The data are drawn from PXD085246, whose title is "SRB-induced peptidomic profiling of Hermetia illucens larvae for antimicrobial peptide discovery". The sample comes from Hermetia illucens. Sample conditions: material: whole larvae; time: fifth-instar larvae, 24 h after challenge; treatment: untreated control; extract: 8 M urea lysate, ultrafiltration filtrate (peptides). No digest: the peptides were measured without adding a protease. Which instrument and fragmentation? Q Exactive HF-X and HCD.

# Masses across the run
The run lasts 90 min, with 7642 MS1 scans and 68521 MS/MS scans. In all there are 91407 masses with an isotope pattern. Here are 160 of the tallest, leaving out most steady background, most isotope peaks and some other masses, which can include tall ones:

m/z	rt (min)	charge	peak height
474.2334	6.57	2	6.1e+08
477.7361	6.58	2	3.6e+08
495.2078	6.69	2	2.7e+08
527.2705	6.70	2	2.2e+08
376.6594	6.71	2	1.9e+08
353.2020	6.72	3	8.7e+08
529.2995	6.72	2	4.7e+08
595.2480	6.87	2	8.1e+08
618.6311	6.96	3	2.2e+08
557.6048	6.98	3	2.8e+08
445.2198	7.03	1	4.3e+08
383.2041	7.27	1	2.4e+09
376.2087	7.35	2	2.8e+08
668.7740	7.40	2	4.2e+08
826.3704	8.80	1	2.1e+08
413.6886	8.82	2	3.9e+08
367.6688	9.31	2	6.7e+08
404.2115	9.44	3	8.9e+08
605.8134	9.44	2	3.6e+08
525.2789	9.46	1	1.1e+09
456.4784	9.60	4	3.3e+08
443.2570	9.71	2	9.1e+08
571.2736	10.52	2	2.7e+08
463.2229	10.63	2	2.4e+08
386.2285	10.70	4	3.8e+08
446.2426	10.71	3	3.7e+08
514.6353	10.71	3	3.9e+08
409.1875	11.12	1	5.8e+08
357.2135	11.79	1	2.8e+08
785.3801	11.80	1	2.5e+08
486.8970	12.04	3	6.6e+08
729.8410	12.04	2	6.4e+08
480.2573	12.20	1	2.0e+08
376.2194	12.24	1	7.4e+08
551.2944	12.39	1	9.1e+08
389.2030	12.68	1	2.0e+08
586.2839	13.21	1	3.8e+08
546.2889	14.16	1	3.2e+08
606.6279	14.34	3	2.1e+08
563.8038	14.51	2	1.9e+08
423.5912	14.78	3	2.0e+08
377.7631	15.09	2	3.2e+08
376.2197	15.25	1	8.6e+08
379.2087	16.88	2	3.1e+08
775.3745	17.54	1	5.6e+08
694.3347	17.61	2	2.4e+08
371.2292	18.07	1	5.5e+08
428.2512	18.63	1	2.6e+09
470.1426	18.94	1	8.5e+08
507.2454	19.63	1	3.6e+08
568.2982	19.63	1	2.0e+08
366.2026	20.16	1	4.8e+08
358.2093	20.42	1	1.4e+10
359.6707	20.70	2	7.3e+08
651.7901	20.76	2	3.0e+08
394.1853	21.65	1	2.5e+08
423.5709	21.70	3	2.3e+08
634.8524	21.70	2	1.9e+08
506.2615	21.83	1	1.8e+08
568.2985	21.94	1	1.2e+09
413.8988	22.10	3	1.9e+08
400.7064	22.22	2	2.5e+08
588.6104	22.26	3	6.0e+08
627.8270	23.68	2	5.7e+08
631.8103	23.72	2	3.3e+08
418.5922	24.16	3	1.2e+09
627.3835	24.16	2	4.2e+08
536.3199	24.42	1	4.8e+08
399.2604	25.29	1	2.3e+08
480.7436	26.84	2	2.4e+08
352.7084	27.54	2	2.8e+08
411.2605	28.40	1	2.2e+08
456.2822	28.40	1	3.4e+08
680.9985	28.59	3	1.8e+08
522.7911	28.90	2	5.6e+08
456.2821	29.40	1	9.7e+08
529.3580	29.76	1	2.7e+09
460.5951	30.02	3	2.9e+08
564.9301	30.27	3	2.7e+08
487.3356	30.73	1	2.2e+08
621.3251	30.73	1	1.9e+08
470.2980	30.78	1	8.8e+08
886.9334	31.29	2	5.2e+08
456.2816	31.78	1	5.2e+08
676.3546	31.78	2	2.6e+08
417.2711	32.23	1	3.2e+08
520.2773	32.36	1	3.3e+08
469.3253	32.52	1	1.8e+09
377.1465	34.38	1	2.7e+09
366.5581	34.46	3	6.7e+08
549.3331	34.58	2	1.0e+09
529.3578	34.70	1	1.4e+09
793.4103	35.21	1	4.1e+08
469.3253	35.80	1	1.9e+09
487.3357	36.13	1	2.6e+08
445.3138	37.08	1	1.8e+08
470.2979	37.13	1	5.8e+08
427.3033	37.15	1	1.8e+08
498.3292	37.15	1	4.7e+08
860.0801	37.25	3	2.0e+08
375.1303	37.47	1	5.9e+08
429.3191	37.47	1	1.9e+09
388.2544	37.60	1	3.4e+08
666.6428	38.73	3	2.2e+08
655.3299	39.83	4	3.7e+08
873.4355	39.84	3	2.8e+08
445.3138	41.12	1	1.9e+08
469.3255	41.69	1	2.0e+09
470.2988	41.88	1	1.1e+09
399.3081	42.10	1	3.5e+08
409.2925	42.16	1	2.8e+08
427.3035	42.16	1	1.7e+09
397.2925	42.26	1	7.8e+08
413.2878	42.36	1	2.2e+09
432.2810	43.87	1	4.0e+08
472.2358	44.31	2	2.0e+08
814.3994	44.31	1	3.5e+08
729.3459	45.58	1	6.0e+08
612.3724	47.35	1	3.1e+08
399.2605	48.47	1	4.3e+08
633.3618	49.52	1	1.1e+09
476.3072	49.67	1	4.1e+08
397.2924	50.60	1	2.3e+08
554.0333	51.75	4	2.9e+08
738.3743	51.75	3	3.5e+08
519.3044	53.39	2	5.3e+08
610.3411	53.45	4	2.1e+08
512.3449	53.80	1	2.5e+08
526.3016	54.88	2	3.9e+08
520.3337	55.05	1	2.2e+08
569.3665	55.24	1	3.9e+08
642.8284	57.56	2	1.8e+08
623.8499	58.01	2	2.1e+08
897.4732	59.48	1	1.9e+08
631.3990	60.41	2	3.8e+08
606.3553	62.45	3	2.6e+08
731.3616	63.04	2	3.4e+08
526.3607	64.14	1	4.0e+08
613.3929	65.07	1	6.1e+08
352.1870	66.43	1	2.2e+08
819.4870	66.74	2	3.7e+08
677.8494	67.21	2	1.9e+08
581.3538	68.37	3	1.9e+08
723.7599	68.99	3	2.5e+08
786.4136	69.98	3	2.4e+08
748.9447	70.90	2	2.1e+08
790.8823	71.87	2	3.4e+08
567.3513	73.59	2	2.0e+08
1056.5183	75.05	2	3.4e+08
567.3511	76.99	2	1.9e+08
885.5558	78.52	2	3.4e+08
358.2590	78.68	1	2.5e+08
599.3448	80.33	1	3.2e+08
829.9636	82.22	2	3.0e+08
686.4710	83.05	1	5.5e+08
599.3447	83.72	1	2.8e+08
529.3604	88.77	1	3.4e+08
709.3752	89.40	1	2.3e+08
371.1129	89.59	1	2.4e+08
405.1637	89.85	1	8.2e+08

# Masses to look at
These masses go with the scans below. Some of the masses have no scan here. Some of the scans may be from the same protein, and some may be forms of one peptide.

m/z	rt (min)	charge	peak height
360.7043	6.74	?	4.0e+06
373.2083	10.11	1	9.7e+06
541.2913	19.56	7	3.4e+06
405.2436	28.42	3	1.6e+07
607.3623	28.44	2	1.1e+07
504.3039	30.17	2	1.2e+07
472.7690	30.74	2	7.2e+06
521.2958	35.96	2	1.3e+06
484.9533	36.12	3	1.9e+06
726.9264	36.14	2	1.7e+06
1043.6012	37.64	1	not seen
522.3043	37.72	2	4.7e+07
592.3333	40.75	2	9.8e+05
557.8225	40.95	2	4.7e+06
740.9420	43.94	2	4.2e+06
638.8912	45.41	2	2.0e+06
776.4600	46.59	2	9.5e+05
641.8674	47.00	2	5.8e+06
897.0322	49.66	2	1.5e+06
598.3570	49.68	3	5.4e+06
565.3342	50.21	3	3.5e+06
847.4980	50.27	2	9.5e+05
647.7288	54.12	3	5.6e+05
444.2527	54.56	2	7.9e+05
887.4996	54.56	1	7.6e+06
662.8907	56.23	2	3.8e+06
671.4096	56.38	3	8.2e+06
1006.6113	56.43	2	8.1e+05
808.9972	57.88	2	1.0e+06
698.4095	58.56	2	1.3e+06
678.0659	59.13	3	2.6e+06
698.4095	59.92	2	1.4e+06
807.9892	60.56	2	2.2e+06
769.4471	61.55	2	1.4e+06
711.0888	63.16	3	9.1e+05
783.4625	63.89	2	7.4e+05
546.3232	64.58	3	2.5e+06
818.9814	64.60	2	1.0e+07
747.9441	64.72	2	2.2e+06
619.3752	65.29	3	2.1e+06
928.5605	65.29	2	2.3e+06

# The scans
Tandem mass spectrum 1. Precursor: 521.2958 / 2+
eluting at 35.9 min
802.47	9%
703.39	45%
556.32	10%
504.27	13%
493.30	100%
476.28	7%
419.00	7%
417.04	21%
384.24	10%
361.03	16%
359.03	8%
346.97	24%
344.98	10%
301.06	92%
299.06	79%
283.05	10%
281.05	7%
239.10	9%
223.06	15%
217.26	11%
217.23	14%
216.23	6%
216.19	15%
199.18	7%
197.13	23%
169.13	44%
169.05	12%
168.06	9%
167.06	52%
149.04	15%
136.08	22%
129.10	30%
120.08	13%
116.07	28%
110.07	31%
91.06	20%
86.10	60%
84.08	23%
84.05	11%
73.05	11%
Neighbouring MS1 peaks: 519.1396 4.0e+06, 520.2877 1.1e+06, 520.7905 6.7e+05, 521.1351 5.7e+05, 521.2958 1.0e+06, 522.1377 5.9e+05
Ion assignments: y7 = 703.39 | y1 = 116.07 | immonium F = 120.08 | y6 = 556.32 | y8 = 802.47
Peptide call: AAPVFAARAAP
Chance of being right: 0.90
From: Larval cuticle protein A2B (HERILL_LOCUS6310, A0A7R8YT67)

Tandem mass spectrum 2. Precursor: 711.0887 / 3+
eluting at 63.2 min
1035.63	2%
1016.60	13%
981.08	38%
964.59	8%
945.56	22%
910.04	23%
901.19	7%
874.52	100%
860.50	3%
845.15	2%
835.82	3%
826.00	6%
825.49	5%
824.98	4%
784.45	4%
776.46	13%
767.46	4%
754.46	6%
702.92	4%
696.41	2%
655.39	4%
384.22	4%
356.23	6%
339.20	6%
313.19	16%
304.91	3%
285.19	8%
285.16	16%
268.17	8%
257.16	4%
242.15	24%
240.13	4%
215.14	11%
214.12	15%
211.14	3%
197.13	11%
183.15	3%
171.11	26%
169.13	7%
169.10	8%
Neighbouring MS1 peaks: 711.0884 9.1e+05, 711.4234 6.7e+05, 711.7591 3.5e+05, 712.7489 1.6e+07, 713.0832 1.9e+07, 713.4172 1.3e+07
Ion assignments: y18^2 = 874.52 | y21^2 = 981.08 | b2 = 171.11 | b3 = 242.15 | y19^2 = 910.04 | y20^2 = 945.56 | int AAAA = 285.16 | b4 = 313.19 | int AAA = 214.12 | y16^2 = 776.46 | y22^2 = 1016.60 | y2-H2O = 197.13 | y2 = 215.14 | int AP = 169.10 | y3-H2O = 268.17 | a4 = 285.19 | y10 = 964.59 | y8 = 754.46 | y17^2 = 826.00 | a5 = 356.23 | y4-H2O = 339.20 | y7 = 655.39 | y5^2 = 257.16 | b5 = 384.22 | y15^2 = 702.92 | int AAP = 240.13 | int PI = 211.14 | int PI-CO = 183.15 | y11 = 1035.63
Peptide call: VAAAAPVFAARAAPIVAARAAPV
Chance of being right: 0.99
From: Larval cuticle protein A2B (HERILL_LOCUS6310, A0A7R8YT67)

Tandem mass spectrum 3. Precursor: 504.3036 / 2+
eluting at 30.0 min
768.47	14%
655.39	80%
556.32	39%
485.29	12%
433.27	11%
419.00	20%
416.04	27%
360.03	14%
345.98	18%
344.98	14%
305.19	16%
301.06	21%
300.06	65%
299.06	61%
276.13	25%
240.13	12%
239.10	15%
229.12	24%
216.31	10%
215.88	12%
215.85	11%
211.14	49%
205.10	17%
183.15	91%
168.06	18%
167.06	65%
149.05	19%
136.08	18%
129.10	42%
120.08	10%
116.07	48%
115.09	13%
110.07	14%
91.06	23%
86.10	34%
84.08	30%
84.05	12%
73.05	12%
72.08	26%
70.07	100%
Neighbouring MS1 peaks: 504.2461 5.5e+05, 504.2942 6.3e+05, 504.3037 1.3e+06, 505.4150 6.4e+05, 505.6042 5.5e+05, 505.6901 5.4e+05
Ion assignments: immonium P = 70.07 | y7 = 655.39 | y1 = 116.07 | y6 = 556.32 | immonium L/I = 86.10 | immonium V = 72.08 | y8 = 768.47 | a2 = 115.09 | b3 = 240.13 | y5 = 485.29 | y9^2 = 433.27
Peptide call: AAPIVAARAAP
Chance of being right: 0.99
From: Larval cuticle protein A2B (HERILL_LOCUS6310, A0A7R8YT67)

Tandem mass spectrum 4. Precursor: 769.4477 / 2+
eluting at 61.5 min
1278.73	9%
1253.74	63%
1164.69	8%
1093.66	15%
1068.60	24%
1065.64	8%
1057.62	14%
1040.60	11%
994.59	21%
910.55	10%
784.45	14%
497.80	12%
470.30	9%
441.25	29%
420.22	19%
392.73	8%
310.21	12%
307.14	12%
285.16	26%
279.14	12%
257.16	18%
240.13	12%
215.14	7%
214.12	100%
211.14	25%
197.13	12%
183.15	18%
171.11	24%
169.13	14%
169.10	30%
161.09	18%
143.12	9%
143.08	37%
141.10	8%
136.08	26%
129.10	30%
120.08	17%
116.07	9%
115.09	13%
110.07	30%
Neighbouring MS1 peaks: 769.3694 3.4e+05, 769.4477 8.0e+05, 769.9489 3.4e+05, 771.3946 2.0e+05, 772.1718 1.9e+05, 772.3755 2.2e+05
Ion assignments: b3 = 214.12 | y13 = 1253.74 | b2 = 143.08 | int AP = 169.10 | b4 = 285.16 | int PI = 211.14 | b12 = 1068.60 | int VA = 171.11 | y2 = 161.09 | int PI-CO = 183.15 | a4 = 257.16 | immonium F = 120.08 | int PV-CO = 169.13 | y11 = 1057.62 | a2 = 115.09 | int PV = 197.13 | int AAP = 240.13 | int PIV = 310.21 | y11-NH3 = 1040.60 | y10 = 910.55 | int VA-CO = 143.12 | y5 = 470.30 | b14 = 1278.73 | int AP-CO = 141.10
Peptide call: AAAAPVFAARAAPIVAA
Chance of being right: 0.99
From: Larval cuticle protein A2B (HERILL_LOCUS6310, A0A7R8YT67)

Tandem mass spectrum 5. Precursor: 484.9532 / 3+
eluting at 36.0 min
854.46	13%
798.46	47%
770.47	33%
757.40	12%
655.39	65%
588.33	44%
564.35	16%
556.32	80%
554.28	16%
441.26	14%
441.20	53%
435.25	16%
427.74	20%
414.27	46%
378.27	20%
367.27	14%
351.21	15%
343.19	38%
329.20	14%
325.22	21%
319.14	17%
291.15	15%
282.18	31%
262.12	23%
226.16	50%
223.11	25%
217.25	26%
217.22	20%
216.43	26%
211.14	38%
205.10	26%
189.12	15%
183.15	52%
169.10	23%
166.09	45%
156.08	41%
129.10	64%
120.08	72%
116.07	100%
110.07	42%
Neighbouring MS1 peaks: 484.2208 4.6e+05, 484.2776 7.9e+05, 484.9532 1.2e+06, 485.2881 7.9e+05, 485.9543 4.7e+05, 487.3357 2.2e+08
Compared with scan 3, this peptide measures about 445.25 Da heavier. Recurring here: scan 3's y1, y6 and y7.
Ion assignments: y1 = 116.07 | y6 = 556.32 | immonium F = 120.08 | y7 = 655.39 | b8 = 798.46 | b6 = 588.33 | b7^2 = 343.19 | a8 = 770.47 | int API = 282.18 | y2-H2O = 169.10
Peptide call: FAARAAPIVAARAAP
Chance of being right: 0.90
From: Larval cuticle protein A2B (HERILL_LOCUS6310, A0A7R8YT67)

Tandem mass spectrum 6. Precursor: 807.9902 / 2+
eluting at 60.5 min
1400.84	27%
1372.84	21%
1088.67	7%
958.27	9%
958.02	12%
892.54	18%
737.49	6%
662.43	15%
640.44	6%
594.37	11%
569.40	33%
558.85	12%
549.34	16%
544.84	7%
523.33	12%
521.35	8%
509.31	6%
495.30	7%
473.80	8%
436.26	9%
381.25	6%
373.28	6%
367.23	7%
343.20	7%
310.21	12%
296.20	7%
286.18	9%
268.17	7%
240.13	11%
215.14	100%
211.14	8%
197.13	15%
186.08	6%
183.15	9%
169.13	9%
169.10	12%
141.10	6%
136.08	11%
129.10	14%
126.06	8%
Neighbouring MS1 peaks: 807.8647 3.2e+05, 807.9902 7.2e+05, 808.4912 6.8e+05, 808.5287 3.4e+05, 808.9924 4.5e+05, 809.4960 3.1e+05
Ion assignments: y2 = 215.14 | b16 = 1400.84 | a16 = 1372.84 | b10 = 892.54 | y2-H2O = 197.13 | b6 = 523.33 | int PIV = 310.21 | int AP = 169.10 | b7 = 594.37 | b3 = 240.13 | int PI-CO = 183.15 | y3 = 286.18 | int PI = 211.14 | b12^2 = 544.84 | int PVV = 296.20 | b11^2 = 495.30 | y3-H2O = 268.17 | int APVV = 367.23 | b12 = 1088.67 | int APIV = 381.25 | int PVVAAA = 509.31 | int AP-CO = 141.10
Peptide call: AAPIVAARAAPVVAAAPV
Chance of being right: 0.90
From: Larval cuticle protein A2B (HERILL_LOCUS6310, A0A7R8YT67)

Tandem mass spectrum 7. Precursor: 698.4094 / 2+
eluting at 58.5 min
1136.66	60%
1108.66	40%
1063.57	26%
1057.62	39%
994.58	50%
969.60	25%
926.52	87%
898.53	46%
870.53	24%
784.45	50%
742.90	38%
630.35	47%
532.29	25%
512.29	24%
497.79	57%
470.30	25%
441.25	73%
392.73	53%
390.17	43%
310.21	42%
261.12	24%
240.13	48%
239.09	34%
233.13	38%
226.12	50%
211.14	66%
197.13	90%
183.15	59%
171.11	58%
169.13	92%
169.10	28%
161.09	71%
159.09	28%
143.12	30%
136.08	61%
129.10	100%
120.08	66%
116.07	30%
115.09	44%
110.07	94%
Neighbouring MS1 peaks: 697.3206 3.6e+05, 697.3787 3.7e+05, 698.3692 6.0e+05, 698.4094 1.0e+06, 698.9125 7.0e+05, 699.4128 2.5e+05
Against scan 4, the neutral mass is about 142.08 Da lighter. Shared peaks include scan 4's y2, y5 and y11. Shifted by that mass: scan 4's b12 to 926.52 (b10 here), b14 to 1136.66 (b12 here).
Ion assignments: b10 = 926.52 | y2 = 161.09 | immonium F = 120.08 | b12 = 1136.66 | b8^2 = 392.73 | b8 = 784.45 | b3 = 240.13 | a10 = 898.53 | a2 = 115.09 | int PIV = 310.21 | a12 = 1108.66 | y11 = 1057.62 | y5 = 470.30 | b11^2 = 512.29
Peptide call: AAPVFAARAAPIVAA
Chance of being right: 0.99
From: Larval cuticle protein A2B (HERILL_LOCUS6310, A0A7R8YT67)

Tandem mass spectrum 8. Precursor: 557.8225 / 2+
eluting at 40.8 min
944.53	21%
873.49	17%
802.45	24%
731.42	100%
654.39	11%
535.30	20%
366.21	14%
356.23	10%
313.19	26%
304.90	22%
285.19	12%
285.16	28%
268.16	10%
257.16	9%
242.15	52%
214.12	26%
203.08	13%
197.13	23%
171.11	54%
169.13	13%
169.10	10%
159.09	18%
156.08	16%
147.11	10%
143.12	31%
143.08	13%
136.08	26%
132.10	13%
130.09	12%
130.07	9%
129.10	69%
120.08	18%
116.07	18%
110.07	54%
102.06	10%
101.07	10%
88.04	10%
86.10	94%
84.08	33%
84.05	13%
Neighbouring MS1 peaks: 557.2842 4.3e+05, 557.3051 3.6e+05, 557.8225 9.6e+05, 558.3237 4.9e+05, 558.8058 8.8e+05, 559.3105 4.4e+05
Relative to scan 2, the neutral mass is about 1016.61 Da lighter. Recurring here: that scan's b2, b3 and b4. Shifted by that mass, divided by the ion's charge: scan 2's y18^2 to 366.21 (y7^2 here).
Ion assignments: y7 = 731.42 | b2 = 171.11 | b3 = 242.15 | a2 = 143.12 | int AAAA = 285.16 | b4 = 313.19 | int AAA = 214.12 | y8 = 802.45 | y10 = 944.53 | y5 = 535.30 | immonium F = 120.08 | y9 = 873.49 | y7^2 = 366.21 | a4 = 285.19 | int APV = 268.16
Peptide call: VAAAAPVFAARA
Chance of being right: 0.90
From: Larval cuticle protein A2B (HERILL_LOCUS6310, A0A7R8YT67)

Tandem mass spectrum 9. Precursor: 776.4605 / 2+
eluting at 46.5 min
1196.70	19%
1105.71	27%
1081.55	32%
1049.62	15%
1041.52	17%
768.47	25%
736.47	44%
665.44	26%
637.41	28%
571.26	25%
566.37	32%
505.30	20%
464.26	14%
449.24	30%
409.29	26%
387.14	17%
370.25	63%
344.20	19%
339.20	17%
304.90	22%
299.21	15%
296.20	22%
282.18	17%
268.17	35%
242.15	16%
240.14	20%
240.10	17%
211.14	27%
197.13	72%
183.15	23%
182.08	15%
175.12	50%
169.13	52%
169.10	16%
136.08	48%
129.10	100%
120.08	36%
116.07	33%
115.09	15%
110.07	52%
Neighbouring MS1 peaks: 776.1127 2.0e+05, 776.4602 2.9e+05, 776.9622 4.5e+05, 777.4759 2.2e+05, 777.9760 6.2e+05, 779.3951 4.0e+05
Ion assignments: y1 = 175.12 | immonium F = 120.08 | y8 = 768.47 | b3 = 240.14 | y12-NH3 = 1196.70 | b4 = 339.20 | y11-NH3 = 1049.62 | a2 = 115.09
Peptide call: AAPVFAARAAPIVAAR
Chance of being right: 0.90
From: Larval cuticle protein A2B (HERILL_LOCUS6310, A0A7R8YT67)

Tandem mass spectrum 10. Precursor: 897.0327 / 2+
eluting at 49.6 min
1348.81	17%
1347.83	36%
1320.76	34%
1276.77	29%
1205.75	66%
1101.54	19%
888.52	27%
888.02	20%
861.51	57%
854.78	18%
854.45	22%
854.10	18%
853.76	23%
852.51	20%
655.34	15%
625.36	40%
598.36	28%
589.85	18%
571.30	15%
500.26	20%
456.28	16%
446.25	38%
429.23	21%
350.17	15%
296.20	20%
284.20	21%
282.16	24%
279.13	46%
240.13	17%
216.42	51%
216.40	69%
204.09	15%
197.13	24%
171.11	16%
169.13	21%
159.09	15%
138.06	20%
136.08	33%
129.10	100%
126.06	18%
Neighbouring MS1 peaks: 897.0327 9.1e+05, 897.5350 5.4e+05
Ion assignments: y13 = 1205.75 | b13-NH3^2 = 625.36 | b4 = 446.25 | y15 = 1347.83 | b14-NH3 = 1320.76 | y14 = 1276.77 | y7 = 598.36 | precursor-NH3^2 = 888.52 | int IVA = 284.20 | b4-NH3 = 429.23 | b18^2 = 852.51 | int PVV = 296.20 | precursor-H2O^2 = 888.02 | b5-NH3 = 500.26 | b12-NH3^2 = 589.85 | int AAP = 240.13 | y5 = 456.28 | b6-NH3 = 571.30
Peptide call: FAARAAPIVAARAAPVVAA
Chance of being right: 0.90
From: Larval cuticle protein A2B (HERILL_LOCUS6310, A0A7R8YT67)

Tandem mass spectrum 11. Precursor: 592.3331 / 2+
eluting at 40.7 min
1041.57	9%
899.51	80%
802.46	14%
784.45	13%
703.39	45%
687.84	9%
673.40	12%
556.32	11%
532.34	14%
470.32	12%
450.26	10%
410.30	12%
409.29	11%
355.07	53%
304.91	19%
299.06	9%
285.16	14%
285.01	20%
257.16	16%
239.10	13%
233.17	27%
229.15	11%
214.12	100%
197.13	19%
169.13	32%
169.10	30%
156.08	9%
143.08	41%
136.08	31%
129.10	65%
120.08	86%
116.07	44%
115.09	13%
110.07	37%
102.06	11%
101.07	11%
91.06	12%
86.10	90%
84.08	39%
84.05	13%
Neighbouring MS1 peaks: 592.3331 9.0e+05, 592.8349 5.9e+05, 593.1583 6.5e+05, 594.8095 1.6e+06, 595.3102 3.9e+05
Against scan 1, this peptide measures about 142.07 Da heavier. Recurring here: scan 1's y1, y6, y7 and y8.
Ion assignments: b3 = 214.12 | immonium F = 120.08 | y9 = 899.51 | y7 = 703.39 | y1 = 116.07 | b2 = 143.08 | int PV-CO = 169.13 | y2-H2O = 169.10 | int PV = 197.13 | a4 = 257.16 | b4 = 285.16 | y8 = 802.46 | a2 = 115.09 | y6 = 556.32 | y9^2 = 450.26 | y11 = 1041.57
Peptide call: AAAAPVFAARAAP
Chance of being right: 0.99
From: Larval cuticle protein A2B (HERILL_LOCUS6310, A0A7R8YT67)

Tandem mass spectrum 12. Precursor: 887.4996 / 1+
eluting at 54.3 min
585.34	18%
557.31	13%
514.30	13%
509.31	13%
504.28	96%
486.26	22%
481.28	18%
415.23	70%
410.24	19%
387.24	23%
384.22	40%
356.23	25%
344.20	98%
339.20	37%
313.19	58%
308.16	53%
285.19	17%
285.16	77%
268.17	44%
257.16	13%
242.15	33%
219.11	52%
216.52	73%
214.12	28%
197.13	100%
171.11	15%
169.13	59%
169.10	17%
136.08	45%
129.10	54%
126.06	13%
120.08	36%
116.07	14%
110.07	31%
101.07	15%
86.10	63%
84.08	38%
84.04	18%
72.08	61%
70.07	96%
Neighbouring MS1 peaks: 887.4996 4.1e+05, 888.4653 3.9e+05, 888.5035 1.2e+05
Compared with scan 8, the neutral mass is about 227.14 Da lighter. Shared peaks include scan 8's b2, b3 and b4. Moved by the same mass: that scan's y5 to 308.16 (y3 here), y7 to 504.28 (y5 here).
Ion assignments: int PVF = 344.20 | immonium P = 70.07 | y5 = 504.28 | int AAAA = 285.16 | int APVF = 415.23 | immonium V = 72.08 | b4 = 313.19 | y3 = 308.16 | int APV = 268.17 | b5 = 384.22 | int AAPV = 339.20 | immonium F = 120.08 | b3 = 242.15 | int AAA = 214.12 | a5 = 356.23 | b6 = 481.28 | a4 = 285.19 | b2 = 171.11
Peptide call: VAAAAPVFAA
Chance of being right: 0.99
From: Larval cuticle protein A2B (HERILL_LOCUS6310, A0A7R8YT67)

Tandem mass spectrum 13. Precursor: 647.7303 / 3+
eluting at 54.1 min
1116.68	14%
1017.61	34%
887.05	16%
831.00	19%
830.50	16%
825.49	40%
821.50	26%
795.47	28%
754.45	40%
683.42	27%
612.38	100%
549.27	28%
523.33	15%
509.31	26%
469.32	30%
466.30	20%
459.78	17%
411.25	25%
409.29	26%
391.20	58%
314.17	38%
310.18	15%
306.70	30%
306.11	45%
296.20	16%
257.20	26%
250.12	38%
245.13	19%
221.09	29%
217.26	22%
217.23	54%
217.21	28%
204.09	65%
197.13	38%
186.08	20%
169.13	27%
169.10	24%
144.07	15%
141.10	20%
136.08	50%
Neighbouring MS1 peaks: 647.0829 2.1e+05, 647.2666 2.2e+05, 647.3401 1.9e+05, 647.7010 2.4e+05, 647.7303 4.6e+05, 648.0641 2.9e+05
Ion assignments: y6 = 612.38 | y9 = 825.49 | y8 = 754.45 | b11 = 1017.61 | y6^2 = 306.70 | y7 = 683.42 | b11^2 = 509.31 | b9 = 821.50 | b9^2 = 411.25 | b2 = 169.10 | a2 = 141.10 | y18^2+i = 831.00 | b10^2 = 459.78 | y18^2 = 830.50 | int PVV = 296.20 | y19^2 = 887.05 | b6 = 523.33 | b12 = 1116.68
Peptide call: APIVAARAAPVVAAAPVVAAR
Chance of being right: 0.99
From: Larval cuticle protein A2B (HERILL_LOCUS6310, A0A7R8YT67)

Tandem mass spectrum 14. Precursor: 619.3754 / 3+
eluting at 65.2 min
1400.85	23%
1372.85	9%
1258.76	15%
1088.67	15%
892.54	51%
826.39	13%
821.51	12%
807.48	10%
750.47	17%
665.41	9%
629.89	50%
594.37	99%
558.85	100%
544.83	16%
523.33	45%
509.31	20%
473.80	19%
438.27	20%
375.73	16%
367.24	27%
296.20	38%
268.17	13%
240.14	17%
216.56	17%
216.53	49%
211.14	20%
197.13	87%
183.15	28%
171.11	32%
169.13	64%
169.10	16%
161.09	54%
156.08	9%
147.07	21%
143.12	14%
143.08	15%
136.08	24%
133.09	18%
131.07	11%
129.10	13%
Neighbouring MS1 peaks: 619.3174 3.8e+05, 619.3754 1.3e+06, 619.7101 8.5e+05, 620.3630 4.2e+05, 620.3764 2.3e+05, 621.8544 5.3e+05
Compared with scan 6, this peptide measures about 241.14 Da heavier. The peaks in common include that scan's b3, b6, b7, b10, b12, b12^2 and b16.
Ion assignments: b7 = 594.37 | y2 = 161.09 | b10 = 892.54 | b14^2 = 629.89 | b6 = 523.33 | int PVV = 296.20 | int APVV = 367.24 | b16 = 1400.85 | int PVVAA = 438.27 | int PVVAAA = 509.31 | b8 = 750.47 | b3 = 240.14 | b8^2 = 375.73 | b12^2 = 544.83 | b12 = 1088.67 | b14 = 1258.76 | b2 = 143.08 | int APV = 268.17 | b9 = 821.51 | a16 = 1372.85 | b15^2 = 665.41
Peptide call: AAPIVAARAAPVVAAAPVVAA
Chance of being right: 0.99
From: Larval cuticle protein A2B (HERILL_LOCUS6310, A0A7R8YT67)

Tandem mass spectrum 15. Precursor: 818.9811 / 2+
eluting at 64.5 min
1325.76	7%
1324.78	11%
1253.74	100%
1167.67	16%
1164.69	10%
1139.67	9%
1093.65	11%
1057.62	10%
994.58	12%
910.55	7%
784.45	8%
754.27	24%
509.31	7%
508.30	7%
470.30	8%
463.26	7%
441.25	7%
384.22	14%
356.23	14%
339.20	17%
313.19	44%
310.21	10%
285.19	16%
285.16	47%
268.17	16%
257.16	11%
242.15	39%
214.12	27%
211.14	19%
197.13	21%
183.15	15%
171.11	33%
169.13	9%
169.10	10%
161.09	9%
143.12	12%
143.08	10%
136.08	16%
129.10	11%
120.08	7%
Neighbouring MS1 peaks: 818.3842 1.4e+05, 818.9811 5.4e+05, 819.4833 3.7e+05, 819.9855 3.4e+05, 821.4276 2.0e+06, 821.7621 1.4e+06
Against scan 4, this peptide measures about 99.07 Da heavier. Shared peaks include that scan's y2, y5, y10, y11 and y13. Shifted by that mass: that scan's b2 to 242.15 (b3 here), b3 to 313.19 (b4 here), b4 to 384.22 (b5 here), b12 to 1167.67 (b13 here).
Ion assignments: y13 = 1253.74 | int AAAA = 285.16 | b4 = 313.19 | b3 = 242.15 | b2 = 171.11 | int AAA = 214.12 | int PV = 197.13 | int PI = 211.14 | int AAPV = 339.20 | b13 = 1167.67 | int APV = 268.17 | a4 = 285.19 | int PI-CO = 183.15 | b5 = 384.22 | a5 = 356.23 | a2 = 143.12 | y14 = 1324.78 | int AP = 169.10 | int PIV = 310.21 | y2-H2O = 143.08 | y11 = 1057.62 | y12-NH3 = 1139.67 | int PV-CO = 169.13 | y2 = 161.09 | y5 = 470.30 | immonium F = 120.08 | y10 = 910.55
Peptide call: VAAAAPVFAARAAPIVAA
Chance of being right: 0.90
From: Larval cuticle protein A2B (HERILL_LOCUS6310, A0A7R8YT67)

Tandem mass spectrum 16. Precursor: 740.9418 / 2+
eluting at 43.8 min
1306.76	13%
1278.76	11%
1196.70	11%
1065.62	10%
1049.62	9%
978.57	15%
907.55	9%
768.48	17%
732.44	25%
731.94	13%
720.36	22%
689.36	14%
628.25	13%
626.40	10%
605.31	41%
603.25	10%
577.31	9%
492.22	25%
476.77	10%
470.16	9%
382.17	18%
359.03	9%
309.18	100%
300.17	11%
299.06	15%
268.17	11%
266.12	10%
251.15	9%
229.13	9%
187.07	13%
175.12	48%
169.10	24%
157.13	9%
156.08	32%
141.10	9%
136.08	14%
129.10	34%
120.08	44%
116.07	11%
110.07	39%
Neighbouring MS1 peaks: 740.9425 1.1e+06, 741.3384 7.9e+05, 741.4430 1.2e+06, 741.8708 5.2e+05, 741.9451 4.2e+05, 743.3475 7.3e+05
Compared with scan 9, the neutral mass is about 71.04 Da lighter. Recurring here: that scan's y1 and y8. Shifted by that mass: scan 9's b3 to 169.10 (b2 here), b4 to 268.17 (b3 here).
Ion assignments: y1 = 175.12 | immonium F = 120.08 | precursor-NH3^2 = 732.44 | b2 = 169.10 | y8 = 768.48 | b14 = 1306.76 | precursor-H2O^2 = 731.94 | b3 = 268.17 | y12-NH3 = 1196.70 | y3-NH3 = 300.17 | a14 = 1278.76 | b11 = 1065.62 | y6 = 626.40 | b10^2 = 476.77 | y11-NH3 = 1049.62 | a2 = 141.10 | y9-NH3 = 907.55 | y2-NH3 = 229.13
Peptide call: APVFAARAAPIVAAR
Chance of being right: 0.99
From: Larval cuticle protein A2B (HERILL_LOCUS6310, A0A7R8YT67)

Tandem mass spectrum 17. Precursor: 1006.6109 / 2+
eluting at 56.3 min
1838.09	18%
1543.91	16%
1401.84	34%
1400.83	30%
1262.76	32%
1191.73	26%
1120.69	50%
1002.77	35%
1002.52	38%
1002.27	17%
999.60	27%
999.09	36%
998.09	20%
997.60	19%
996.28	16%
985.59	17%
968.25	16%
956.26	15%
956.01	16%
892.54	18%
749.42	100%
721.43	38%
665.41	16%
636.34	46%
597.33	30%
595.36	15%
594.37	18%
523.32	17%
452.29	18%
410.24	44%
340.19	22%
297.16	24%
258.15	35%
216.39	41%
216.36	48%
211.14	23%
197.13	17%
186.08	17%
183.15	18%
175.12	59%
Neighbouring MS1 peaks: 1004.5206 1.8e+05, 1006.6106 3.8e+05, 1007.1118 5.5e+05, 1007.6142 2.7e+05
Compared with scan 14, this peptide measures about 156.10 Da heavier. Recurring here: that scan's b6, b7, b10, b15^2 and b16.
Ion assignments: y1 = 175.12 | y12 = 1120.69 | y15-NH3 = 1401.84 | y14 = 1262.76 | b16 = 1400.83 | y13 = 1191.73 | precursor-NH3^2 = 998.09 | precursor-H2O^2 = 997.60 | b7 = 594.37 | b10 = 892.54 | b5 = 452.29 | b21 = 1838.09 | b6 = 523.32 | y17-NH3 = 1543.91 | b15^2 = 665.41 | y6-NH3 = 595.36
Peptide call: AAPIVAARAAPVVAAAPVVAAR
Chance of being right: 0.90
From: Larval cuticle protein A2B (HERILL_LOCUS6310, A0A7R8YT67)

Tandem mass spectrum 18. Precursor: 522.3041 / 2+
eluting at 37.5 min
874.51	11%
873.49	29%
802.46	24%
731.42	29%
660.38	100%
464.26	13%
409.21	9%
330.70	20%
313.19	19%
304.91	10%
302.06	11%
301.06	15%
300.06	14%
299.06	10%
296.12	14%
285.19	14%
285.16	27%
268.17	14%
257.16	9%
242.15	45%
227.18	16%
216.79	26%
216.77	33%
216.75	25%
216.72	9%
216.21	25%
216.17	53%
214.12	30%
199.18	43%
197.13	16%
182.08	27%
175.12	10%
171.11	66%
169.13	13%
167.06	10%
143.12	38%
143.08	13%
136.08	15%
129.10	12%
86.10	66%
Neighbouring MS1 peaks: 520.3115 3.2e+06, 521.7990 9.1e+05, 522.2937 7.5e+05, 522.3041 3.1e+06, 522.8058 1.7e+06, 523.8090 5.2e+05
Against scan 8, the neutral mass is about 71.04 Da lighter. The peaks in common include scan 8's b2, b3 and b4. Shifted by that mass, divided by the ion's charge: scan 8's y5 to 464.26 (y4 here), y7 to 660.38 (y6 here), y7^2 to 330.70 (y6^2 here), y8 to 731.42 (y7 here), y9 to 802.46 (y8 here).
Ion assignments: y6 = 660.38 | b2 = 171.11 | b3 = 242.15 | a2 = 143.12 | int AAA = 214.12 | y9 = 873.49 | y7 = 731.42 | int AAAA = 285.16 | y8 = 802.46 | y6^2 = 330.70 | b4 = 313.19 | int APV = 268.17 | a4 = 285.19 | y4 = 464.26 | y1 = 175.12
Peptide call: VAAAAPVFAAR
Chance of being right: 0.99
From: Larval cuticle protein A2B (HERILL_LOCUS6310, A0A7R8YT67)

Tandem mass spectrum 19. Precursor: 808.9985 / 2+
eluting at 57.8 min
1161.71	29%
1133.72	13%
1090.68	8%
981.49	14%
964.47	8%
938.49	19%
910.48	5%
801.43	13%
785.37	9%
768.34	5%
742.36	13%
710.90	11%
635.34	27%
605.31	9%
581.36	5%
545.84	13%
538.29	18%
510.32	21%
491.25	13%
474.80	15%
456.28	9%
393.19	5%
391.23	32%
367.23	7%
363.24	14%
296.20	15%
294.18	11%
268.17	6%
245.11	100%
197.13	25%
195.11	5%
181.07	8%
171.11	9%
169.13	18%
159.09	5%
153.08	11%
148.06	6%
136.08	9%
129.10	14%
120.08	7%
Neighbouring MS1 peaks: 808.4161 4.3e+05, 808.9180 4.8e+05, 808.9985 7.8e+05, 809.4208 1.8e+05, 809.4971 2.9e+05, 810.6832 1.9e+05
Compared with scan 14, the neutral mass is about 239.12 Da lighter. Shifted by that mass, divided by the ion's charge: scan 14's b14^2 to 510.32 (b11^2 here), b15^2 to 545.84 (b12^2 here), b16 to 1161.71 (b13 here).
Ion assignments: b13 = 1161.71 | b11^2 = 510.32 | b10^2 = 474.80 | b12^2 = 545.84 | a13 = 1133.72 | y5 = 456.28 | b12 = 1090.68 | b13^2 = 581.36
Peptide call: IVAARAAPVVAAAPVVAA
Chance of being right: 0.60
From: Larval cuticle protein A2B (HERILL_LOCUS6310, A0A7R8YT67), if the peptide is right

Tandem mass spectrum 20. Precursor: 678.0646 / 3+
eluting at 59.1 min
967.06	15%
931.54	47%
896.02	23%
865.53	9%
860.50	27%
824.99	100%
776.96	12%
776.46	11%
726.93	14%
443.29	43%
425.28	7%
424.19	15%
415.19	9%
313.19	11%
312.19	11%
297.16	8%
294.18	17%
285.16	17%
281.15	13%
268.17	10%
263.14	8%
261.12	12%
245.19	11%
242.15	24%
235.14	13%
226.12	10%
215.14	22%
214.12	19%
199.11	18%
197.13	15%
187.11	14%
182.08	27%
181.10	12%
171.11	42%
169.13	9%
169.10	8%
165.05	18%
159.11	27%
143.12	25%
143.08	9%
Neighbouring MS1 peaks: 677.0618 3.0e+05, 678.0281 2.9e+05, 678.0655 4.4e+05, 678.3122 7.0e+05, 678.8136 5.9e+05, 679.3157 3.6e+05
Compared with scan 2, this peptide measures about 99.07 Da lighter. The peaks in common include scan 2's b2, b3 and b4. Shifted by that mass, divided by the ion's charge: scan 2's y10 to 865.53 (y9 here), y16^2 to 726.93 (y15^2 here), y17^2 to 776.46 (y16^2 here), y18^2 to 824.99 (y17^2 here), y19^2 to 860.50 (y18^2 here).
Ion assignments: y17^2 = 824.99 | y20^2 = 931.54 | b2 = 171.11 | y18^2 = 860.50 | a2 = 143.12 | b3 = 242.15 | y19^2 = 896.02 | int AAA = 214.12 | int AAAA = 285.16 | y21^2 = 967.06 | int PV = 197.13 | y15^2 = 726.93 | y2 = 187.11 | y16^2+i = 776.96 | y16^2 = 776.46 | b4 = 313.19 | int APV = 268.17 | int PV-CO = 169.13 | y9 = 865.53 | int AA = 143.08 | y2-H2O = 169.10
Peptide call: VAAAAPVFAARAAPIVAARAAP
Chance of being right: 0.90
From: Larval cuticle protein A2B (HERILL_LOCUS6310, A0A7R8YT67)

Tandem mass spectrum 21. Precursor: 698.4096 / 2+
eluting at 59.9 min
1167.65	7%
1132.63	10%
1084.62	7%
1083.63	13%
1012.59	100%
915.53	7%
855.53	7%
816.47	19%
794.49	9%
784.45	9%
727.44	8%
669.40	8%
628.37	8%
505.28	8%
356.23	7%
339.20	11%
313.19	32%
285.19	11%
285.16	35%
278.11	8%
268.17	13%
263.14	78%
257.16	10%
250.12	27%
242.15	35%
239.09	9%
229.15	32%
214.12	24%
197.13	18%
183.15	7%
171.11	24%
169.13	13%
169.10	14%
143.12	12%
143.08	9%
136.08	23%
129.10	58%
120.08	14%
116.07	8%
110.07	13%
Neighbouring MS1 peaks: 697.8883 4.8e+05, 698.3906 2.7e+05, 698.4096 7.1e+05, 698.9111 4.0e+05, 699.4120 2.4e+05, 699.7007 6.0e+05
Compared with scan 15, this peptide measures about 241.14 Da lighter. The peaks in common include scan 15's b2, b3 and b4. Moved by the same mass: that scan's y5 to 229.15 (y2 here), y10 to 669.40 (y7 here), y11 to 816.47 (y8 here), y13 to 1012.59 (y10 here), y14 to 1083.63 (y11 here).
Ion assignments: y10 = 1012.59 | b3 = 242.15 | int AAAA = 285.16 | b4 = 313.19 | y2 = 229.15 | int AAA = 214.12 | b2 = 171.11 | y8 = 816.47 | immonium F = 120.08 | y11 = 1083.63 | int APV = 268.17 | a2 = 143.12 | int AAPV = 339.20 | a4 = 285.19 | y7 = 669.40
Peptide call: VAAAAPVFAARAAPI
Chance of being right: 0.99
From: Larval cuticle protein A2B (HERILL_LOCUS6310, A0A7R8YT67)

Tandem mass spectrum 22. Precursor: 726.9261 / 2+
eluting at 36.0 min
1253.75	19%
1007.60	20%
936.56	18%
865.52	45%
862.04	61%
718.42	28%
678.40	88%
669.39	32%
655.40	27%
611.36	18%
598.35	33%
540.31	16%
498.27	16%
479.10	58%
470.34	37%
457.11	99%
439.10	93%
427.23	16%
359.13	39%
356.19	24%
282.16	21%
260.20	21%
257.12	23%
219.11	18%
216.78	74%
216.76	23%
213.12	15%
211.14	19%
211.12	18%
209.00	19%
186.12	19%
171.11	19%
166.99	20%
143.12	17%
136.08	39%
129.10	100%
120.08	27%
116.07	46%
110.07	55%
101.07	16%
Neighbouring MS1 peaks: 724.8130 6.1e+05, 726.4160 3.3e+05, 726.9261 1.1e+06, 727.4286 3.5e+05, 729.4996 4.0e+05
Relative to scan 10, the neutral mass is about 340.21 Da lighter. Moved by the same mass: that scan's y5 to 116.07 (y1 here), y13 to 865.52 (y9 here), y14 to 936.56 (y10 here), y15 to 1007.60 (y11 here).
Ion assignments: y1 = 116.07 | y9 = 865.52 | b12^2 = 598.35 | b14^2 = 669.39 | precursor-NH3^2 = 718.42 | y7 = 655.40 | immonium F = 120.08 | y11 = 1007.60 | y10 = 936.56 | b2 = 219.11
Peptide call: FAARAAPIVAARAAP
Chance of being right: 0.99
From: Larval cuticle protein A2B (HERILL_LOCUS6310, A0A7R8YT67)

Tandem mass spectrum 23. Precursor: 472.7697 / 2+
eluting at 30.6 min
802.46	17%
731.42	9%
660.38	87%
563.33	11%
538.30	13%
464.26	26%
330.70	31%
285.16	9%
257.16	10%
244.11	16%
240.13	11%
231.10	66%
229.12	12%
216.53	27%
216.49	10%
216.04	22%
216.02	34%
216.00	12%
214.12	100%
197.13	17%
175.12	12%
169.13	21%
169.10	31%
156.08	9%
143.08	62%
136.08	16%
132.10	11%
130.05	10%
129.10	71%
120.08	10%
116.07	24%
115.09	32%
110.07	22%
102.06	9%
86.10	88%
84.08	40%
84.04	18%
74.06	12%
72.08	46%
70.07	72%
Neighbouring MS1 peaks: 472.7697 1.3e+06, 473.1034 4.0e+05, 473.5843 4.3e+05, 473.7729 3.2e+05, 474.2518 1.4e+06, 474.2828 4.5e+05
Against scan 18, this peptide measures about 99.07 Da lighter. Recurring here: that scan's y1, y4, y6, y6^2, y7 and y8. Shifted by that mass: scan 18's b3 to 143.08 (b2 here), b4 to 214.12 (b3 here).
Ion assignments: b3 = 214.12 | y6 = 660.38 | immonium P = 70.07 | b2 = 143.08 | immonium V = 72.08 | a2 = 115.09 | int AP = 169.10 | y6^2 = 330.70 | y4 = 464.26 | int PV-CO = 169.13 | int PV = 197.13 | y8 = 802.46 | y1 = 175.12 | int AAP = 240.13 | y5 = 563.33 | immonium F = 120.08 | a4 = 257.16 | b4 = 285.16 | y7 = 731.42
Peptide call: AAAAPVFAAR
Chance of being right: 0.99
From: Larval cuticle protein A2B (HERILL_LOCUS6310, A0A7R8YT67)

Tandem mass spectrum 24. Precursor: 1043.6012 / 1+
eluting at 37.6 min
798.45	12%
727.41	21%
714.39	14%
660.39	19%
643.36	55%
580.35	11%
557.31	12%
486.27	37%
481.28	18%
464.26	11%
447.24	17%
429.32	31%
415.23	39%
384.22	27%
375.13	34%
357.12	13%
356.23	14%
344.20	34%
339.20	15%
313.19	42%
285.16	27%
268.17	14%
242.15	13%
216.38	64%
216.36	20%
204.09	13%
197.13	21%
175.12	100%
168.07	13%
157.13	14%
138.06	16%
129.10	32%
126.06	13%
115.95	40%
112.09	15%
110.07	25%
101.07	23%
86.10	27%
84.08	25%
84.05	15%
The same neutral mass as scan 18, at another charge and at about the same time. Shared peaks include scan 18's b3, b4, y1, y4 and y6.
Ion assignments: y1 = 175.12 | y6-NH3 = 643.36 | b4 = 313.19 | int APVF = 415.23 | int PVFAA = 486.27 | int PVF = 344.20 | int AAAA = 285.16 | b5 = 384.22 | b8 = 727.41 | y6 = 660.39 | b6 = 481.28 | int AAPV = 339.20 | immonium R-NH3 = 112.09 | int APV = 268.17 | y7-NH3 = 714.39 | a5 = 356.23 | b3 = 242.15 | b9 = 798.45 | y4 = 464.26 | b7 = 580.35
Peptide call: VAAAAPVFAAR
Chance of being right: 0.99
From: Larval cuticle protein A2B (HERILL_LOCUS6310, A0A7R8YT67)

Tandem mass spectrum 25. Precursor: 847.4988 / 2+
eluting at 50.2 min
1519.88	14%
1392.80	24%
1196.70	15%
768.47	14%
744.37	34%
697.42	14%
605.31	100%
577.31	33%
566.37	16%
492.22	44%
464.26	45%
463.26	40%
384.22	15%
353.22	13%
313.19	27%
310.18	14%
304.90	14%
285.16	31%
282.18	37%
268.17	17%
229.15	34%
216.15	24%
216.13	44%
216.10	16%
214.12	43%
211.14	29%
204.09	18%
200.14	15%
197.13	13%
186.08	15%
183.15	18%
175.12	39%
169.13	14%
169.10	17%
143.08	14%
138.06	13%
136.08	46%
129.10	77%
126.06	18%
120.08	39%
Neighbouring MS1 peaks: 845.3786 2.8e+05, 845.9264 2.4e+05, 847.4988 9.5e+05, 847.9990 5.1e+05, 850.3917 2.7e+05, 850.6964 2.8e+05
Relative to scan 4, the neutral mass is about 156.10 Da heavier. Recurring here: scan 4's b2, b3 and b4.
Ion assignments: b3 = 214.12 | y1 = 175.12 | immonium F = 120.08 | int API = 282.18 | b4 = 285.16 | y14-NH3 = 1392.80 | int APV = 268.17 | y12-NH3 = 1196.70 | b2 = 143.08 | b17 = 1519.88 | y8 = 768.47 | int AAPI = 353.22
Peptide call: AAAAPVFAARAAPIVAAR
Chance of being right: 0.90
From: Larval cuticle protein A2B (HERILL_LOCUS6310, A0A7R8YT67)

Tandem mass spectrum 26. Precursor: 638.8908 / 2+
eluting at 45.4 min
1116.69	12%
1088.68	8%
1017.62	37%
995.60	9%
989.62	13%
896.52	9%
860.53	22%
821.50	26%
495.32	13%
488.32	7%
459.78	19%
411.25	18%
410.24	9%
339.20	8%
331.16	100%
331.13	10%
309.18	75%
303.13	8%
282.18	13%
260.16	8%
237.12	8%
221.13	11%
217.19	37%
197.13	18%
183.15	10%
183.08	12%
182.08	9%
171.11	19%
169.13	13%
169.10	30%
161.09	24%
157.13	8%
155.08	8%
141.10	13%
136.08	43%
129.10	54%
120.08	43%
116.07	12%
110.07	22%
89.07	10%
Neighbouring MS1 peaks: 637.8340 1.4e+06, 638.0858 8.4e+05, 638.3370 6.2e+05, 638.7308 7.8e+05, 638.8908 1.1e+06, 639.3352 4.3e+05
Relative to scan 13, the neutral mass is about 664.40 Da lighter. Recurring here: scan 13's b2, b9, b9^2, b10^2, b11 and b12. Moved by the same mass: that scan's y9 to 161.09 (y2 here).
Ion assignments: b11 = 1017.62 | b2 = 169.10 | b9 = 821.50 | y2 = 161.09 | b10^2 = 459.78 | b9^2 = 411.25 | a2 = 141.10 | b3 = 282.18 | a11 = 989.62 | b12 = 1116.69 | y10 = 896.52 | y11 = 995.60 | int AAPV = 339.20 | y3 = 260.16
Peptide call: APIVAARAAPVVAA
Chance of being right: 0.99
From: Larval cuticle protein A2B (HERILL_LOCUS6310, A0A7R8YT67)

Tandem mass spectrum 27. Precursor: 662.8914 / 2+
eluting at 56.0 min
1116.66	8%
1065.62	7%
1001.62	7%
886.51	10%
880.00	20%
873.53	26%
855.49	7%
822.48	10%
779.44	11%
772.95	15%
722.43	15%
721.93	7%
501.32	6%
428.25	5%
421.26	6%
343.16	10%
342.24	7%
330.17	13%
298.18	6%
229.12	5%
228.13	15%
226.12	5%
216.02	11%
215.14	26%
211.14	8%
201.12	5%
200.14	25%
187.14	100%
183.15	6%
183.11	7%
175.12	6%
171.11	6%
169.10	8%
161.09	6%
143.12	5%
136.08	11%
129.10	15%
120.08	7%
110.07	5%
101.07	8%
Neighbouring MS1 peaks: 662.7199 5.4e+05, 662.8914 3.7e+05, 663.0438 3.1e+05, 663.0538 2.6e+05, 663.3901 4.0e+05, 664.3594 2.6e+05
Relative to scan 7, this peptide measures about 71.04 Da lighter. The peaks in common include scan 7's y2. Moved by the same mass: that scan's b3 to 169.10 (b2 here), b10 to 855.49 (b9 here), b12 to 1065.62 (b11 here).
Ion assignments: y9-NH3 = 822.48 | b2 = 169.10 | b9 = 855.49 | b11 = 1065.62 | immonium F = 120.08 | y2 = 161.09 | b9^2 = 428.25
Peptide call: APVFAARAAPIVAA
Chance of being right: 0.90
From: Larval cuticle protein A2B (HERILL_LOCUS6310, A0A7R8YT67)

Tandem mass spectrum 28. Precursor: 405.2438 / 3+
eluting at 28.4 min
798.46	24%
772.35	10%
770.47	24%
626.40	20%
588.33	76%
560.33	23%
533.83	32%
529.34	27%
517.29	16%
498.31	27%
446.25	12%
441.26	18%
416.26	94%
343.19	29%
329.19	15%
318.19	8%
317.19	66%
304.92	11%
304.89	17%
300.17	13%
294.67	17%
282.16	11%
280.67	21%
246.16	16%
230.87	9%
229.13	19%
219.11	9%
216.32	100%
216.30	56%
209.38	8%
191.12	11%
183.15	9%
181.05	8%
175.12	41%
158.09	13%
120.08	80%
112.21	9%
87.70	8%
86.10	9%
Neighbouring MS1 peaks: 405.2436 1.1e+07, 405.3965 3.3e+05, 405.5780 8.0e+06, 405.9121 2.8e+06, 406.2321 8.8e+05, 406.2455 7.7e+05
Compared with scan 22, the neutral mass is about 239.13 Da lighter. The peaks in common include scan 22's b2. Moved by the same mass: that scan's y7 to 416.26 (y4 here), y9 to 626.40 (y6 here).
Ion assignments: y4 = 416.26 | immonium F = 120.08 | b6 = 588.33 | y3 = 317.19 | y1 = 175.12 | y11^2 = 533.83 | b7^2 = 343.19 | y10^2 = 498.31 | y5 = 529.34 | a8 = 770.47 | b8 = 798.46 | a6 = 560.33 | y6 = 626.40 | y2-NH3 = 229.13 | b6^2 = 294.67 | b5 = 517.29 | y2 = 246.16 | y3-NH3 = 300.17 | y1-NH3 = 158.09 | b4 = 446.25 | a2 = 191.12 | b2 = 219.11 | immonium L/I = 86.10
Peptide call: FAARAAPIVAAR
Chance of being right: 0.99
From: Larval cuticle protein A2B (HERILL_LOCUS6310, A0A7R8YT67)

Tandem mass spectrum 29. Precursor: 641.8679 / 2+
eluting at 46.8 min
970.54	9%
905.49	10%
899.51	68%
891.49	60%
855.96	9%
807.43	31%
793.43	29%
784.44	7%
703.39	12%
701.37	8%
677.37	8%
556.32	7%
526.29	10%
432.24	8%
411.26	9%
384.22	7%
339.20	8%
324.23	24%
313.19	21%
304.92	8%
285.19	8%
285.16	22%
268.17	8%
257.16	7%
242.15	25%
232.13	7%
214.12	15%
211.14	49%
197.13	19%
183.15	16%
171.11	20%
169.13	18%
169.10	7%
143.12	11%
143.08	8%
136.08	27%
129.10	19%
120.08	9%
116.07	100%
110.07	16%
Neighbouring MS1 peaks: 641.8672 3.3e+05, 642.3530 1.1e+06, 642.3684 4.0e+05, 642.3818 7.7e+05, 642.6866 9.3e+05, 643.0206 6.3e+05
Relative to scan 11, this peptide measures about 99.07 Da heavier. The peaks in common include that scan's y1, y6, y7 and y9. Shifted by that mass: that scan's b2 to 242.15 (b3 here), b3 to 313.19 (b4 here), b4 to 384.22 (b5 here).
Ion assignments: y1 = 116.07 | y9 = 899.51 | b3 = 242.15 | int AAAA = 285.16 | b4 = 313.19 | b2 = 171.11 | int AAA = 214.12 | y7 = 703.39 | a2 = 143.12 | immonium F = 120.08 | y10 = 970.54 | a4 = 285.19 | int AAPV = 339.20 | int APV = 268.17 | y2-H2O = 169.10 | y6 = 556.32 | b5 = 384.22
Peptide call: VAAAAPVFAARAAP
Chance of being right: 0.99
From: Larval cuticle protein A2B (HERILL_LOCUS6310, A0A7R8YT67)

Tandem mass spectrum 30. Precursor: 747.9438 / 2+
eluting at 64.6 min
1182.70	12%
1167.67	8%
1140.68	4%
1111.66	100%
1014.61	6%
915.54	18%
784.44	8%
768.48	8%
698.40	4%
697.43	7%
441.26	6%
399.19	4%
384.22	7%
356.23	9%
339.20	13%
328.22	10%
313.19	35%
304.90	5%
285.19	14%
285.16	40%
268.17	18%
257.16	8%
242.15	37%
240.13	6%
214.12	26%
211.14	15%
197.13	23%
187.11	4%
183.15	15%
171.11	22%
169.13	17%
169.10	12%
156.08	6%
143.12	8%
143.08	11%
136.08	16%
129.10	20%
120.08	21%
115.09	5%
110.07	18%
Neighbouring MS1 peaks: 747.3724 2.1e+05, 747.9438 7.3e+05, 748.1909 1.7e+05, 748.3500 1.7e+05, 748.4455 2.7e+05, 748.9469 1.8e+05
Relative to scan 21, this peptide measures about 99.07 Da heavier. Shared peaks include scan 21's b2, b3 and b4. Shifted by that mass: scan 21's y2 to 328.22 (y3 here), y7 to 768.48 (y8 here), y8 to 915.54 (y9 here), y10 to 1111.66 (y11 here), y11 to 1182.70 (y12 here).
Ion assignments: y11 = 1111.66 | int AAAA = 285.16 | b3 = 242.15 | b4 = 313.19 | int AAA = 214.12 | int PV = 197.13 | b2 = 171.11 | immonium F = 120.08 | y9 = 915.54 | int APV = 268.17 | int PV-CO = 169.13 | int PI-CO = 183.15 | int PI = 211.14 | a4 = 285.19 | int AAPV = 339.20 | y12 = 1182.70 | int AP = 169.10 | int AA = 143.08 | y3 = 328.22 | a5 = 356.23 | y8 = 768.48 | b13 = 1167.67 | a2 = 143.12 | b5 = 384.22 | y7 = 697.43 | int AAP = 240.13 | y10 = 1014.61 | int AA-CO = 115.09
Peptide call: VAAAAPVFAARAAPIV
Chance of being right: 0.99
From: Larval cuticle protein A2B (HERILL_LOCUS6310, A0A7R8YT67)

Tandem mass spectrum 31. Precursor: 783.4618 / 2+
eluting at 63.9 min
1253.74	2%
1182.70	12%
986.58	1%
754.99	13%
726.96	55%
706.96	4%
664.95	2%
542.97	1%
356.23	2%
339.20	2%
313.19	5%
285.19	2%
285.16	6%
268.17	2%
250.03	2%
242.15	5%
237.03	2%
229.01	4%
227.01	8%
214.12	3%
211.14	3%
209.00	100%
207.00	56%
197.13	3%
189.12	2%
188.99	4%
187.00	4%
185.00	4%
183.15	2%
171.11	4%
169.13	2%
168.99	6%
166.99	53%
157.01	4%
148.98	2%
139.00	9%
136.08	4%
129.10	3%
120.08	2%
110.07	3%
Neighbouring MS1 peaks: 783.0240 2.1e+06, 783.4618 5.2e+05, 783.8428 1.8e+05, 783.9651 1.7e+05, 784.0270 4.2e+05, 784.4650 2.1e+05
Against scan 30, this peptide measures about 71.04 Da heavier. The peaks in common include that scan's b2, b3 and b4. Moved by the same mass: scan 30's y9 to 986.58 (y10 here), y11 to 1182.70 (y12 here), y12 to 1253.74 (y13 here).
Ion assignments: y12 = 1182.70 | b3 = 242.15 | b4 = 313.19 | b2 = 171.11 | y2 = 189.12 | a4 = 285.19 | immonium F = 120.08 | y13 = 1253.74 | y10 = 986.58
Peptide call: VAAAAPVFAARAAPIVA
Chance of being right: 0.90
From: Larval cuticle protein A2B (HERILL_LOCUS6310, A0A7R8YT67)

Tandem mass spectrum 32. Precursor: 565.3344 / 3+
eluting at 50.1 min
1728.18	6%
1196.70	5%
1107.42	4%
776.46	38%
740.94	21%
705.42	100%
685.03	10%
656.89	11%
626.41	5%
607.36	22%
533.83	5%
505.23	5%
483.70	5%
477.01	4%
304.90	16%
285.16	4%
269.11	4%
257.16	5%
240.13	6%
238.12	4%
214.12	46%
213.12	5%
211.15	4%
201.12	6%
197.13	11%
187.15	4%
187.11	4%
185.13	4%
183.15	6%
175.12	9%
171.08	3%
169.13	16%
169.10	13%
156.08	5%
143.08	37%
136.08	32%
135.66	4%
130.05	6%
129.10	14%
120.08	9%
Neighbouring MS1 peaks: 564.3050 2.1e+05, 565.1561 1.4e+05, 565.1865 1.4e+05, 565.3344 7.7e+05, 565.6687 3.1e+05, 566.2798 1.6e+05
The same neutral mass as scan 25, in a different charge state and at about the same time. The peaks in common include scan 25's b2, b3, b4 and y1.
Ion assignments: y14^2 = 705.42 | b3 = 214.12 | y16^2 = 776.46 | b2 = 143.08 | y12^2 = 607.36 | y15^2 = 740.94 | int PV-CO = 169.13 | int AP = 169.10 | int PV = 197.13 | y13^2 = 656.89 | immonium F = 120.08 | y1 = 175.12 | int PI-CO = 183.15 | int AAP = 240.13 | a4 = 257.16 | y12-NH3 = 1196.70 | y11^2 = 533.83 | b4 = 285.16 | int PI = 211.15
Peptide call: AAAAPVFAARAAPIVAAR
Chance of being right: 0.90
From: Larval cuticle protein A2B (HERILL_LOCUS6310, A0A7R8YT67)

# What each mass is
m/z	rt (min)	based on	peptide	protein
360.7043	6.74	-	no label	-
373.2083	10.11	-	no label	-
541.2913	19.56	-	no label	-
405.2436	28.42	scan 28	FAARAAPIVAAR	Larval cuticle protein A2B (A0A7R8YT67)
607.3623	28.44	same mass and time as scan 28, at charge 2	FAARAAPIVAAR	Larval cuticle protein A2B (A0A7R8YT67)
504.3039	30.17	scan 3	AAPIVAARAAP	Larval cuticle protein A2B (A0A7R8YT67)
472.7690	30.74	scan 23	AAAAPVFAAR	Larval cuticle protein A2B (A0A7R8YT67)
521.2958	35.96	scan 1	AAPVFAARAAP	Larval cuticle protein A2B (A0A7R8YT67)
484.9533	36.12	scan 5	FAARAAPIVAARAAP	Larval cuticle protein A2B (A0A7R8YT67)
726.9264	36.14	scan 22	FAARAAPIVAARAAP	Larval cuticle protein A2B (A0A7R8YT67)
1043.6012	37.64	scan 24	VAAAAPVFAAR	Larval cuticle protein A2B (A0A7R8YT67)
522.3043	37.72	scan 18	VAAAAPVFAAR	Larval cuticle protein A2B (A0A7R8YT67)
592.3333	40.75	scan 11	AAAAPVFAARAAP	Larval cuticle protein A2B (A0A7R8YT67)
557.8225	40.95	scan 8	VAAAAPVFAARA	Larval cuticle protein A2B (A0A7R8YT67)
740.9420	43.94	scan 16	APVFAARAAPIVAAR	Larval cuticle protein A2B (A0A7R8YT67)
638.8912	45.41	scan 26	APIVAARAAPVVAA	Larval cuticle protein A2B (A0A7R8YT67)
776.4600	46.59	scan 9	AAPVFAARAAPIVAAR	Larval cuticle protein A2B (A0A7R8YT67)
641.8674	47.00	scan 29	VAAAAPVFAARAAP	Larval cuticle protein A2B (A0A7R8YT67)
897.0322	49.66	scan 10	FAARAAPIVAARAAPVVAA	Larval cuticle protein A2B (A0A7R8YT67)
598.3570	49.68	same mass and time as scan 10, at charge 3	FAARAAPIVAARAAPVVAA	Larval cuticle protein A2B (A0A7R8YT67)
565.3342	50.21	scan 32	AAAAPVFAARAAPIVAAR	Larval cuticle protein A2B (A0A7R8YT67)
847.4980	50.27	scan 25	AAAAPVFAARAAPIVAAR	Larval cuticle protein A2B (A0A7R8YT67)
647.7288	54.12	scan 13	APIVAARAAPVVAAAPVVAAR	Larval cuticle protein A2B (A0A7R8YT67)
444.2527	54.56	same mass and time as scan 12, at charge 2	VAAAAPVFAA	Larval cuticle protein A2B (A0A7R8YT67)
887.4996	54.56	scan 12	VAAAAPVFAA	Larval cuticle protein A2B (A0A7R8YT67)
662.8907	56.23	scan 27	APVFAARAAPIVAA	Larval cuticle protein A2B (A0A7R8YT67)
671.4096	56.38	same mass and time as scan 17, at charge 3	AAPIVAARAAPVVAAAPVVAAR	Larval cuticle protein A2B (A0A7R8YT67)
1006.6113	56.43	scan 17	AAPIVAARAAPVVAAAPVVAAR	Larval cuticle protein A2B (A0A7R8YT67)
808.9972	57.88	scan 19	IVAARAAPVVAAAPVVAA (uncertain)	Larval cuticle protein A2B (A0A7R8YT67), if the peptide is right
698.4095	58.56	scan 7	AAPVFAARAAPIVAA	Larval cuticle protein A2B (A0A7R8YT67)
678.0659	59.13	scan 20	VAAAAPVFAARAAPIVAARAAP	Larval cuticle protein A2B (A0A7R8YT67)
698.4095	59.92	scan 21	VAAAAPVFAARAAPI	Larval cuticle protein A2B (A0A7R8YT67)
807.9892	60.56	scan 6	AAPIVAARAAPVVAAAPV	Larval cuticle protein A2B (A0A7R8YT67)
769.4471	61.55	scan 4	AAAAPVFAARAAPIVAA	Larval cuticle protein A2B (A0A7R8YT67)
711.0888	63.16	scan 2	VAAAAPVFAARAAPIVAARAAPV	Larval cuticle protein A2B (A0A7R8YT67)
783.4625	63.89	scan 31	VAAAAPVFAARAAPIVA	Larval cuticle protein A2B (A0A7R8YT67)
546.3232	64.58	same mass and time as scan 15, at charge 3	VAAAAPVFAARAAPIVAA	Larval cuticle protein A2B (A0A7R8YT67)
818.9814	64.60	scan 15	VAAAAPVFAARAAPIVAA	Larval cuticle protein A2B (A0A7R8YT67)
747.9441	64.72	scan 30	VAAAAPVFAARAAPIV	Larval cuticle protein A2B (A0A7R8YT67)
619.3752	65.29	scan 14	AAPIVAARAAPVVAAAPVVAA	Larval cuticle protein A2B (A0A7R8YT67)
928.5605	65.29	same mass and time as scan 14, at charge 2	AAPIVAARAAPVVAAAPVVAA	Larval cuticle protein A2B (A0A7R8YT67)

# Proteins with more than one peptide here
- Scans 1, 2, 3, 4, 5, 6, 7, 8, 9, 10, 11, 12, 13, 14, 15, 16, 17, 18, 20, 21, 22, 23, 24, 25, 26, 27, 28, 29, 30, 31 and 32: 28 peptides of Larval cuticle protein A2B (HERILL_LOCUS6310, A0A7R8YT67). These scans cover residues 96-128 of its 225 residues. Scan 19 may belong here too.